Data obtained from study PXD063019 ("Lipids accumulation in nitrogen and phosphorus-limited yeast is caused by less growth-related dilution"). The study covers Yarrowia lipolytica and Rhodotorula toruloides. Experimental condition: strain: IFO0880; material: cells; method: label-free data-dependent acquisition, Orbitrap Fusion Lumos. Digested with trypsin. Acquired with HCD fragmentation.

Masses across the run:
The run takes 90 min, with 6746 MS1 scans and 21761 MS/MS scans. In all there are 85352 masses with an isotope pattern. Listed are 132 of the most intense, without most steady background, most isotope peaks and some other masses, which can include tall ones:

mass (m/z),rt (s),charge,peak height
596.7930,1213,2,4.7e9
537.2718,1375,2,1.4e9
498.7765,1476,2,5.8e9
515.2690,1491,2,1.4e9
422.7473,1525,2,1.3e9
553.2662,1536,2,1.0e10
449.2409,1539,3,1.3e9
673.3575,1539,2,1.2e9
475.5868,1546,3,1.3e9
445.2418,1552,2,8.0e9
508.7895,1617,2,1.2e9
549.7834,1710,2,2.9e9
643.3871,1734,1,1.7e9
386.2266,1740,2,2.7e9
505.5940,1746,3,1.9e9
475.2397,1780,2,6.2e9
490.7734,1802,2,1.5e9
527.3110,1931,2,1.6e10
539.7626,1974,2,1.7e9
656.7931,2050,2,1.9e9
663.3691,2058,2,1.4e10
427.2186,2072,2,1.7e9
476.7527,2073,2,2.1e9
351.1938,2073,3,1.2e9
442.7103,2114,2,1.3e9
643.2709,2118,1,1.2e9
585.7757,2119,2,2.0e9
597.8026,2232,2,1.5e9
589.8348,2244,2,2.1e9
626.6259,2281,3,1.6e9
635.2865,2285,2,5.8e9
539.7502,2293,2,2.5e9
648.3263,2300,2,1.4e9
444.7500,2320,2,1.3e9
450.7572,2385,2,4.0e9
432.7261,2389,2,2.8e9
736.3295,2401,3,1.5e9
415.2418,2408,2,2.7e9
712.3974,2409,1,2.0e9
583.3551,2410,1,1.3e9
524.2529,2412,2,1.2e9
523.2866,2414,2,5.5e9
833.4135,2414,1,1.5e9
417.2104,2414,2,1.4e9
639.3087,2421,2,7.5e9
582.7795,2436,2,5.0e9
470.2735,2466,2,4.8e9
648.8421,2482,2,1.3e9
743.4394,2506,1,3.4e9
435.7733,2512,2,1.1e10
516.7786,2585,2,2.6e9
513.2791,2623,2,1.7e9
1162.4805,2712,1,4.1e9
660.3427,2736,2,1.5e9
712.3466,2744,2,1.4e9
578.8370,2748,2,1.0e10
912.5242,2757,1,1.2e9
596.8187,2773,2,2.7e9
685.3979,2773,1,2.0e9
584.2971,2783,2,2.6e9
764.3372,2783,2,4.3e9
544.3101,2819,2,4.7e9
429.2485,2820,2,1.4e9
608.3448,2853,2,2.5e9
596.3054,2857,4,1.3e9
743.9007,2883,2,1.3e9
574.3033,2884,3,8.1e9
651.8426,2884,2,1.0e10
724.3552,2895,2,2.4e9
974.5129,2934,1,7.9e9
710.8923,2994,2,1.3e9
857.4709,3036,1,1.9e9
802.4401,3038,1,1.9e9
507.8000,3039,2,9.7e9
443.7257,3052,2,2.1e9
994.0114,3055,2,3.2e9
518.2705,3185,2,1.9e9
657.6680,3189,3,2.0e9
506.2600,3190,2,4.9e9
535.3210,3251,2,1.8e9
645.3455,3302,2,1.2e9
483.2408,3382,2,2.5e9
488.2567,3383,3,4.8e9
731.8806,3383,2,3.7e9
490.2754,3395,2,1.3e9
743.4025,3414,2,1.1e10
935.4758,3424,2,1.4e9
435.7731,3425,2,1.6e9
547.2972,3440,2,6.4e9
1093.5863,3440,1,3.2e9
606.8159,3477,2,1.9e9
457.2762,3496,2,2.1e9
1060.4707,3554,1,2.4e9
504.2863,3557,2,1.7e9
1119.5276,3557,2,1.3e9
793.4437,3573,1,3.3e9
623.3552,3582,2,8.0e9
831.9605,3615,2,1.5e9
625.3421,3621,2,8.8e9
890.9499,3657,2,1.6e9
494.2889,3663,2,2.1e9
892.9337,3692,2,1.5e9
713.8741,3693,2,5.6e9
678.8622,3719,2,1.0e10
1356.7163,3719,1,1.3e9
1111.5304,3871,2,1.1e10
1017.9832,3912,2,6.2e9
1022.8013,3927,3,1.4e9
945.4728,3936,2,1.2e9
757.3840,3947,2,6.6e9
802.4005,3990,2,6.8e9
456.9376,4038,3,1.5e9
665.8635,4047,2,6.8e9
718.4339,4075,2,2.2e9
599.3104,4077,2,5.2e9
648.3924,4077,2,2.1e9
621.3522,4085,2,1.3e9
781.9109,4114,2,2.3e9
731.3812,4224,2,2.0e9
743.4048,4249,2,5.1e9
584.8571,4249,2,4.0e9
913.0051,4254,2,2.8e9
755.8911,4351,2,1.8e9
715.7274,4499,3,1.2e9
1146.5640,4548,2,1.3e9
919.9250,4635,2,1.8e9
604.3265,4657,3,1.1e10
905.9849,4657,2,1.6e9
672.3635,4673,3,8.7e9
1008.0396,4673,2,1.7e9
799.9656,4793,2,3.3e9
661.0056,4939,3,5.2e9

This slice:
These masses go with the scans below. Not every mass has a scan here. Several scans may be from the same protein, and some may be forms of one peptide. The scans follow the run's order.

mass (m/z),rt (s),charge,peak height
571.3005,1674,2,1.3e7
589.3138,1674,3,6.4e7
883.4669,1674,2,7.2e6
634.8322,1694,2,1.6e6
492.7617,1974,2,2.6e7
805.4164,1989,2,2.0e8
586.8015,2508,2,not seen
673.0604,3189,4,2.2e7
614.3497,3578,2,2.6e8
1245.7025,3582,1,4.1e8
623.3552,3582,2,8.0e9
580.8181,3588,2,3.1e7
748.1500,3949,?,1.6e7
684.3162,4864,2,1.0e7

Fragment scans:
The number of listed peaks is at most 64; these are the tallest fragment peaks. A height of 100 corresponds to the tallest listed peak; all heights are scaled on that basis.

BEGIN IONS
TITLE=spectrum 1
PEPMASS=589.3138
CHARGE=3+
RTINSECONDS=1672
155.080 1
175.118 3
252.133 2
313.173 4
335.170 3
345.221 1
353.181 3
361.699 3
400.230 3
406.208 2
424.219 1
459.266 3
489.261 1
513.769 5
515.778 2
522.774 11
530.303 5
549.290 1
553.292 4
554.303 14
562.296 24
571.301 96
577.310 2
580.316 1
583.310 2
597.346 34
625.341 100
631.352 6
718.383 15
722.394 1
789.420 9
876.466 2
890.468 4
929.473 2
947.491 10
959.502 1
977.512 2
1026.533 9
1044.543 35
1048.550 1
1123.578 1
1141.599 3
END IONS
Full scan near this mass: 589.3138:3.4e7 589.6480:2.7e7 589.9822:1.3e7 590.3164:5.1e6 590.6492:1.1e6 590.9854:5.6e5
Top candidate: RTAAPGAPPGTASTANGIR
Match confidence: 0.99
What each peak is:
175.118,y1
345.221,y3
459.266,y4
530.303,y5
631.352,y6
718.383,y7
789.420,y8
890.468,y9
947.491,y10
1044.543,y11
522.774,y11++
1141.599,y12
571.301,y12++
400.230,b4
554.303,b6
625.341,b7
313.173,b7++
722.394,b8
361.699,b8++
876.466,b10
977.512,b11
489.261,b11++
1048.550,b12
929.473,y10-H2O
1026.533,y11-H2O
513.769,y11-H2O++
1123.578,y12-H2O
562.296,y12-H2O++
959.502,b11-H2O
515.778,b12-H2O++
597.346,a7
583.310,p-H2O+++
155.080,int PG
252.133,int PPG
353.181,int PPGT
424.219,int PPGTA

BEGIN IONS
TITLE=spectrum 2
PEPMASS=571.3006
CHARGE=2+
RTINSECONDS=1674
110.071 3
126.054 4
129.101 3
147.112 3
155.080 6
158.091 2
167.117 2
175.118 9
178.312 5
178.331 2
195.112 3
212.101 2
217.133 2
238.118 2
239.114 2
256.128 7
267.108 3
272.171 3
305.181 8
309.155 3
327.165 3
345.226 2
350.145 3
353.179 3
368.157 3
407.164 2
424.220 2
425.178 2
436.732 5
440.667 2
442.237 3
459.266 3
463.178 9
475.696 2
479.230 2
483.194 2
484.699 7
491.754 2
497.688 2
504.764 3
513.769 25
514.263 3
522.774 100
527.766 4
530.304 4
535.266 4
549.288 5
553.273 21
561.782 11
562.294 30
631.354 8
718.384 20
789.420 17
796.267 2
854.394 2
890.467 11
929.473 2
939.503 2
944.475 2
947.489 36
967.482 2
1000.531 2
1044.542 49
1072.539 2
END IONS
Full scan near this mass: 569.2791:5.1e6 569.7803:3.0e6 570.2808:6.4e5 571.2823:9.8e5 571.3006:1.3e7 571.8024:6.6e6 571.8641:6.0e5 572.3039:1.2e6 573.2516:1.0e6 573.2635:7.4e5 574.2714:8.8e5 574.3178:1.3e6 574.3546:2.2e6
Relative to scan 1, this peptide measures about 624.33 Da lighter. The two peak together, so the shorter may have broken off the longer in the ion source. Recurring here: that scan's y5, y6, y7, y8, y9, y10, y11 and y11++. Shifted by that mass: scan 1's b11 to 353.179 (b4 here), b12 to 424.220 (b5 here).
Top candidate: PPGTASTANGIR
Match confidence: 0.99
What each peak is:
175.118,y1
345.226,y3
459.266,y4
530.304,y5
631.354,y6
718.384,y7
789.420,y8
890.467,y9
947.489,y10
1044.542,y11
522.774,y11++
195.112,b2
353.179,b4
424.220,b5
854.394,b10
967.482,b11
158.091,y1-NH3
442.237,y4-NH3
436.732,y9-H2O++
929.473,y10-H2O
513.769,y11-H2O++
514.263,y11-NH3++
167.117,a2
562.294,p-H2O++
155.080,int PG
238.118,int PGT-H2O
256.128,int PGT
327.165,int PGTA

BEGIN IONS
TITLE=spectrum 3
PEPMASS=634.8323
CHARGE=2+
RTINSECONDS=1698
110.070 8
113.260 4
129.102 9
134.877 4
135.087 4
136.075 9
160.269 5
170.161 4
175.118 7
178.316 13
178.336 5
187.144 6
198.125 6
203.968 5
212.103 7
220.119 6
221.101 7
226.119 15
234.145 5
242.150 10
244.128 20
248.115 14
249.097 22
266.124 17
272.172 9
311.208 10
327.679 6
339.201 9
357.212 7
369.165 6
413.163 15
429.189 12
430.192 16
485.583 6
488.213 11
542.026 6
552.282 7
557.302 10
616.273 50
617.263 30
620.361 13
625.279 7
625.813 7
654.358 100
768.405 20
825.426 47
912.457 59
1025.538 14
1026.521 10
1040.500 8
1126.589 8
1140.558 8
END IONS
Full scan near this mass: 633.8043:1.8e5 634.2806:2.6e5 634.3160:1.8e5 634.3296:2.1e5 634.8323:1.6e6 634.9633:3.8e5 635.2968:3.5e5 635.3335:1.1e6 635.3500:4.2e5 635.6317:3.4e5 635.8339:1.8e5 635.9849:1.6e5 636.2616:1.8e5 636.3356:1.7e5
Top candidate: AATLSGNPPTSPR
Match confidence: 0.99
What each peak is:
175.118,y1
272.172,y2
557.302,y5
654.358,y6
327.679,y6++
768.405,y7
825.426,y8
912.457,y9
1025.538,y10
1126.589,y11
244.128,b3
357.212,b4
226.119,b3-H2O
339.201,b4-H2O
212.103,int NP

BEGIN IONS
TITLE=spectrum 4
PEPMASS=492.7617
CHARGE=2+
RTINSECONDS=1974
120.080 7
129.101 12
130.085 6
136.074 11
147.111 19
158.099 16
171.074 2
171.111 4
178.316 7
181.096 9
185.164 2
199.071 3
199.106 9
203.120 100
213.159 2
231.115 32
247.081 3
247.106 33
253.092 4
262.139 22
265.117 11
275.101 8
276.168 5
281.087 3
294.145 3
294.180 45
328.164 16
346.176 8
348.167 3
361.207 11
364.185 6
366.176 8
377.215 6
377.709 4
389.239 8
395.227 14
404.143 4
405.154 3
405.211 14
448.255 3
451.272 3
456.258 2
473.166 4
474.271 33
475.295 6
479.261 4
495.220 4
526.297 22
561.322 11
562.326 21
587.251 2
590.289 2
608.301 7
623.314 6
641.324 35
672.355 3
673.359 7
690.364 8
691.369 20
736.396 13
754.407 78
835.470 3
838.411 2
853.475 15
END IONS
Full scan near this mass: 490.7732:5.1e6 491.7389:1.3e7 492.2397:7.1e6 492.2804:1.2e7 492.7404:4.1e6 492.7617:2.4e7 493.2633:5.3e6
Top candidate: MVLHDLEK
Match confidence: 0.95
What each peak is:
147.111,y1
389.239,y3
641.324,y5
754.407,y6
377.709,y6++
853.475,y7
231.115,b2
838.411,b7
129.101,y1-H2O
130.085,y1-NH3
623.314,y5-H2O
736.396,y6-H2O
835.470,y7-H2O
203.120,a2
185.164,int VL-CO
213.159,int VL
253.092,int HD
366.176,int LHD
479.261,int LHDL
495.220,int HDLE

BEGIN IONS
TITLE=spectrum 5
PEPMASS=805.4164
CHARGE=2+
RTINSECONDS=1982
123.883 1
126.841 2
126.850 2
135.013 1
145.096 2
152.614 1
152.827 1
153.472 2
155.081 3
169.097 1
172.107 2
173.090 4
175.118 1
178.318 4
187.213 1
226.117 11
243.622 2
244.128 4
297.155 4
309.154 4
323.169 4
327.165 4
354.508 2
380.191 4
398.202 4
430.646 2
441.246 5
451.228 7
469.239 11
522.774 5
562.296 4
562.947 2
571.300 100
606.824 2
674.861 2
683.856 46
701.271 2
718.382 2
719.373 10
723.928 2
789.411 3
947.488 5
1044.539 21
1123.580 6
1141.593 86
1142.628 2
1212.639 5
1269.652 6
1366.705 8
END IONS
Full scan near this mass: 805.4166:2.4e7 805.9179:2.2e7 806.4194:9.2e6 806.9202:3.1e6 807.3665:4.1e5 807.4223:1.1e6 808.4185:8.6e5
Relative to scan 1, this peptide measures about 156.10 Da lighter. Recurring here: that scan's y1, y7, y8, y10, y11, y11++, y12 and y12++. Moved by the same mass: scan 1's b4 to 244.128 (b3 here), b6 to 398.202 (b5 here), b7 to 469.239 (b6 here).
Top candidate: TAAPGAPPGTASTANGIR
Match confidence: 0.99
What each peak is:
175.118,y1
718.382,y7
789.411,y8
947.488,y10
1044.539,y11
522.774,y11++
1141.593,y12
571.300,y12++
1212.639,y13
606.824,y13++
1269.652,y14
1366.705,y15
683.856,y15++
719.373,y16++
173.090,b2
244.128,b3
398.202,b5
469.239,b6
1123.580,y12-H2O
562.296,y12-H2O++
155.081,b2-H2O
226.117,b3-H2O
323.169,b4-H2O
380.191,b5-H2O
451.228,b6-H2O
145.096,a2
441.246,a6
169.097,int AP
297.155,int AAPG
327.165,int PGTA

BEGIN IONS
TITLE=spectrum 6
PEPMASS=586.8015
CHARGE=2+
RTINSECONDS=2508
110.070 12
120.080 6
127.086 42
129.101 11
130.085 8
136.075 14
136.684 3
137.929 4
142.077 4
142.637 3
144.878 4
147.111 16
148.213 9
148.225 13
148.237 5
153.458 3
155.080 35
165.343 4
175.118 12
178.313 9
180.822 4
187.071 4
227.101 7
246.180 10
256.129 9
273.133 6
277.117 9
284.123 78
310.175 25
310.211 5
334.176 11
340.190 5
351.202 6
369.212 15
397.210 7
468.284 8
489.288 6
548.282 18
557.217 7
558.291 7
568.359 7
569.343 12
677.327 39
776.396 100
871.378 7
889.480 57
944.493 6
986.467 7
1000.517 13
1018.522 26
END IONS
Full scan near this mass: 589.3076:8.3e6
Top candidate: GPEIVENGMVK
Match confidence: 0.99
What each peak is:
147.111,y1
246.180,y2
548.282,y5
677.327,y6
776.396,y7
889.480,y8
1018.522,y9
558.291,y10++
155.080,b2
284.123,b3
397.210,b4
129.101,y1-H2O
130.085,y1-NH3
1000.517,y9-H2O
127.086,a2
256.129,a3
369.212,a4
227.101,int PE

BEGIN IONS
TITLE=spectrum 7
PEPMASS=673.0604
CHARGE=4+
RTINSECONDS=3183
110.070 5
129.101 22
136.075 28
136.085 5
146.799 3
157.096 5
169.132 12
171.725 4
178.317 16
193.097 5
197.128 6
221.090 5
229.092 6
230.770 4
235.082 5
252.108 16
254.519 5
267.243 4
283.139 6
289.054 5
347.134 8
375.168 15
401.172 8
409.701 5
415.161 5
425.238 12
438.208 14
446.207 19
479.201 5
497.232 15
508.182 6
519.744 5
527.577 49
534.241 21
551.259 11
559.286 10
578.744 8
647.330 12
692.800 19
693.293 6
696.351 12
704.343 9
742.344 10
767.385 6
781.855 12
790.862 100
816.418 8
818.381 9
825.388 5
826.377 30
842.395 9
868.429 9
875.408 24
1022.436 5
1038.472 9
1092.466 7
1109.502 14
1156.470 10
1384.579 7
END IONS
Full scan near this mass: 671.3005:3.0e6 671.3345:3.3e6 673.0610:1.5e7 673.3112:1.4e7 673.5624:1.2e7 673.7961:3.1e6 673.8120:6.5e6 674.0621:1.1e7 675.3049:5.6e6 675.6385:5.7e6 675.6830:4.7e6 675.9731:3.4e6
Top candidate: no reliable match

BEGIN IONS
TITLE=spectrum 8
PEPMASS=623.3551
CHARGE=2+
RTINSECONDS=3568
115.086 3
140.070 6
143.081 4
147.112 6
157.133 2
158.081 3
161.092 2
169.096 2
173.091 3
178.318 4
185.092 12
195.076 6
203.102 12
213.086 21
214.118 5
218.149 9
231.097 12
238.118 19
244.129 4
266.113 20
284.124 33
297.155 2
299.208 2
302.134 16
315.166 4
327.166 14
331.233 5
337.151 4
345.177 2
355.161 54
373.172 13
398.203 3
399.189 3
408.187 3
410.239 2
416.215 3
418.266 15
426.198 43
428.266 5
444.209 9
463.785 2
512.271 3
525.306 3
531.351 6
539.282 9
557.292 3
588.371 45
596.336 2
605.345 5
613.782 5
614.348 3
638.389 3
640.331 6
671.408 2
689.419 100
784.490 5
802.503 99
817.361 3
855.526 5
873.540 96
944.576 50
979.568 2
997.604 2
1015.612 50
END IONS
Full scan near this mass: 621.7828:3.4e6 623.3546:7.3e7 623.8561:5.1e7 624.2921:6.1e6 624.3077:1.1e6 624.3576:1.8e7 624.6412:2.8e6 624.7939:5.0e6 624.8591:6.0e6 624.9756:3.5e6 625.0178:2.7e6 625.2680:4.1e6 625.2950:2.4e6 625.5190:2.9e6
Top candidate: ETAAALTGLSLAK
Match confidence: 0.99
What each peak is:
147.112,y1
218.149,y2
331.233,y3
418.266,y4
531.351,y5
588.371,y6
689.419,y7
802.503,y8
873.540,y9
944.576,y10
1015.612,y11
231.097,b2
302.134,b3
373.172,b4
444.209,b5
557.292,b6
671.408,y7-H2O
784.490,y8-H2O
855.526,y9-H2O
428.266,y9-H2O++
463.785,y10-H2O++
997.604,y11-H2O
213.086,b2-H2O
284.124,b3-H2O
355.161,b4-H2O
426.198,b5-H2O
539.282,b6-H2O
640.331,b7-H2O
203.102,a2
345.177,a4
416.215,a5
614.348,p-H2O++
115.086,int AA-CO
143.081,int AA
173.091,int TA
214.118,int AAA
244.129,int TAA
315.166,int TAAA

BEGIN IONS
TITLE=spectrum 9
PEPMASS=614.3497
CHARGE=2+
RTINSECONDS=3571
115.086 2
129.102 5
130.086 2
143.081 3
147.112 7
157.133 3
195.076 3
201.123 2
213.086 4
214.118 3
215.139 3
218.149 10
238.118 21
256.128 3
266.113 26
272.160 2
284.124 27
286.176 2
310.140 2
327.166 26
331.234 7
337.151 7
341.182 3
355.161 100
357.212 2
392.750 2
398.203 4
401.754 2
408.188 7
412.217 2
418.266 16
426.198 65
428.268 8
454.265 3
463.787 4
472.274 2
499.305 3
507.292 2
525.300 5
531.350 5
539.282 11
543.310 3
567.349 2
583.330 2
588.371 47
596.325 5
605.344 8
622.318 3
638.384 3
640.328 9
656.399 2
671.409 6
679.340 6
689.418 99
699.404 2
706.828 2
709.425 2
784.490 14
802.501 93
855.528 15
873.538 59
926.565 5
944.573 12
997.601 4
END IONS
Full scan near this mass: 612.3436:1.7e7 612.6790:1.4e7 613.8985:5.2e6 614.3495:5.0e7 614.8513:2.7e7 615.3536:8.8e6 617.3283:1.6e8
Relative to scan 8, the neutral mass is about 18.01 Da lighter. Recurring here: scan 8's y3, y4, y5, y6, y7, y8, y9 and y10. Shifted by that mass: scan 8's b2 to 213.086, b3 to 284.124, b4 to 355.161, b5 to 426.198, b6 to 539.282.
Top candidate: [-18.0106]-ETAAALTGLSLAK
Match confidence: 0.75
Could also be: another sequence or form (0.25)
What each peak is:
147.112,y1
218.149,y2
331.234,y3
418.266,y4
531.350,y5
588.371,y6
689.418,y7
802.501,y8
401.754,y8++
873.538,y9
944.573,y10
213.086,b2
284.124,b3
355.161,b4
426.198,b5
539.282,b6
640.328,b7
129.102,y1-H2O
130.086,y1-NH3
201.123,y2-NH3
286.176,y6-NH3++
671.409,y7-H2O
784.490,y8-H2O
392.750,y8-H2O++
855.528,y9-H2O
428.268,y9-H2O++
926.565,y10-H2O
463.787,y10-H2O++
997.601,y11-H2O
499.305,y11-H2O++
195.076,b2-H2O
266.113,b3-H2O
337.151,b4-H2O
408.188,b5-H2O
622.318,b7-H2O
679.340,b8-H2O
256.128,a3
327.166,a4
398.203,a5
605.344,p-H2O++
115.086,int AA-CO
143.081,int AA
214.118,int AAA
215.139,int LT
272.160,int LTG
357.212,int AALT

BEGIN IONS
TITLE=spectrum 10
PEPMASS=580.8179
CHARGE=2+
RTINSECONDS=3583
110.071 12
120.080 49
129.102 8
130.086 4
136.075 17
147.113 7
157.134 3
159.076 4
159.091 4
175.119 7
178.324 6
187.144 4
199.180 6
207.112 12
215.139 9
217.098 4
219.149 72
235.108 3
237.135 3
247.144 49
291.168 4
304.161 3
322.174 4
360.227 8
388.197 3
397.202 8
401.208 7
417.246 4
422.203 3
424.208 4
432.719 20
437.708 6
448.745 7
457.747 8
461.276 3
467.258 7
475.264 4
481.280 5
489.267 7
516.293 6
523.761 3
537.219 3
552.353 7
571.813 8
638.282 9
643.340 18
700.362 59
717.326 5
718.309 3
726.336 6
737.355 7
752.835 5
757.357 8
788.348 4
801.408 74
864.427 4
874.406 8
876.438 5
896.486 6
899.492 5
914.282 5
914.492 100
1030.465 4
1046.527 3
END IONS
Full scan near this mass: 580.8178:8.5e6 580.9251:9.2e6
Top candidate: FVLTGPELER
Match confidence: 0.99
What each peak is:
175.119,y1
304.161,y2
417.246,y3
643.340,y5
322.174,y5++
700.362,y6
801.408,y7
401.208,y7++
914.492,y8
457.747,y8++
247.144,b2
360.227,b3
461.276,b4
896.486,y8-H2O
448.745,y8-H2O++
219.149,a2
571.813,p-H2O++
159.076,int TG
187.144,int LT-CO
215.139,int LT
120.080,imm(F)

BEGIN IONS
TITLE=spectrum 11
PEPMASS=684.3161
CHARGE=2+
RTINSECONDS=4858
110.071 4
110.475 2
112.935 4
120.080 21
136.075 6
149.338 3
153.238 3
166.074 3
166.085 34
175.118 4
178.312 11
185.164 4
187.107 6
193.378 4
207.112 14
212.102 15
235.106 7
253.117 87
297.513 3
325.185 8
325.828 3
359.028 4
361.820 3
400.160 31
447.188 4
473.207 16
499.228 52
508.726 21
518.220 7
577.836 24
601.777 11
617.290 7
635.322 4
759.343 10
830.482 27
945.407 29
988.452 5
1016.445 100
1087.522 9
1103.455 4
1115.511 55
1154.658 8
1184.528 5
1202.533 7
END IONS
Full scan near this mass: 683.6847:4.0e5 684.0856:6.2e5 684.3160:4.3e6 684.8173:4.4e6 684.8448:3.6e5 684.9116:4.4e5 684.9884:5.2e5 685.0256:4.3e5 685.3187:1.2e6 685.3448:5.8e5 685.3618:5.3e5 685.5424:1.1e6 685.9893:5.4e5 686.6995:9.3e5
Top candidate: DFHVPYADAVSF
Match confidence: 0.99
What each peak is:
166.085,y1
253.117,y2
400.160,b3
499.228,b4
759.343,b6
945.407,b8
473.207,b8++
1016.445,b9
508.726,b9++
1115.511,b10
1202.533,b11
601.777,b11++
1087.522,y10-H2O
1184.528,b11-H2O
235.106,a2
988.452,a9
187.107,int VS
447.188,int PYAD
518.220,int PYADA
617.290,int PYADAV
110.071,imm(H)
120.080,imm(F)
136.075,imm(Y)

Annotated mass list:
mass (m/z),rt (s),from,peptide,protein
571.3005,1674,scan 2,PPGTASTANGIR,BY PROTMAP: gi|647401328|emb|CDR47500.1| RHTO0S14e04324g1_1 [Rhodosporidium toruloides] (A0A0K3CAS6)
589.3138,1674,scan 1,RTAAPGAPPGTASTANGIR,BY PROTMAP: gi|647401328|emb|CDR47500.1| RHTO0S14e04324g1_1 [Rhodosporidium toruloides] (A0A0K3CAS6)
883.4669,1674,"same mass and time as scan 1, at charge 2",RTAAPGAPPGTASTANGIR,BY PROTMAP: gi|647401328|emb|CDR47500.1| RHTO0S14e04324g1_1 [Rhodosporidium toruloides] (A0A0K3CAS6)
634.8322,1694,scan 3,AATLSGNPPTSPR,Putative Ser/Thr protein kinase (A0A0K3C8K2)
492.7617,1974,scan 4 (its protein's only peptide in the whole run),MVLHDLEK,Amino acid transmembrane transporter (A0A511KD50) (rests on one peptide)
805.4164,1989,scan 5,TAAPGAPPGTASTANGIR,BY PROTMAP: gi|647401328|emb|CDR47500.1| RHTO0S14e04324g1_1 [Rhodosporidium toruloides] (A0A0K3CAS6)
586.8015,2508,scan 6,GPEIVENGMVK,BY PROTMAP: gi|472584684|gb|EMS22270.1| centromeric protein E (Cenp-e protein) [Rhodosporidium toruloides NP11] gi|647399209|emb|CDR43760.1| RHTO0S08e05336g1_1 [Rhodosporidium toruloides] (A0A0K3CBD6)
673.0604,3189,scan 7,unlabelled,-
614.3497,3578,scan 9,[-18.0106]-ETAAALTGLSLAK (uncertain),"FGENESH: predicted gene_11.181 protein (A0A0K3CJI0), if the peptide is right"
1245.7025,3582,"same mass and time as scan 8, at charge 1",ETAAALTGLSLAK,FGENESH: predicted gene_11.181 protein (A0A0K3CJI0)
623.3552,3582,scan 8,ETAAALTGLSLAK,FGENESH: predicted gene_11.181 protein (A0A0K3CJI0)
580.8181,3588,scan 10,FVLTGPELER,BY PROTMAP: gi|472584684|gb|EMS22270.1| centromeric protein E (Cenp-e protein) [Rhodosporidium toruloides NP11] gi|647399209|emb|CDR43760.1| RHTO0S08e05336g1_1 [Rhodosporidium toruloides] (A0A0K3CBD6)
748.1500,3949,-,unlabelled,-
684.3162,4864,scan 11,DFHVPYADAVSF,Putative Ser/Thr protein kinase (A0A0K3C8K2)

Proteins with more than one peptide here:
- Scans 1, 2 and 5: 3 peptides of BY PROTMAP: gi|647401328|emb|CDR47500.1| RHTO0S14e04324g1_1 [Rhodosporidium toruloides] (FGENESH: predicted gene_2.675, A0A0K3CAS6). These scans cover residues 179-197 of its 995 residues.
- Scans 3 and 11: 2 peptides of Putative Ser/Thr protein kinase (FGENESH: predicted gene_1.661, A0A0K3C8K2). These scans cover residues 1263-1274 and 1381-1393 of its 1393 residues.
- Scans 6 and 10: 2 peptides of BY PROTMAP: gi|472584684|gb|EMS22270.1| centromeric protein E (Cenp-e protein) [Rhodosporidium toruloides NP11] gi|647399209|emb|CDR43760.1| RHTO0S08e05336g1_1 [Rhodosporidium toruloides] (FGENESH: predicted gene_5.475, A0A0K3CBD6). These scans cover residues 396-406 and 648-657 of its 1289 residues.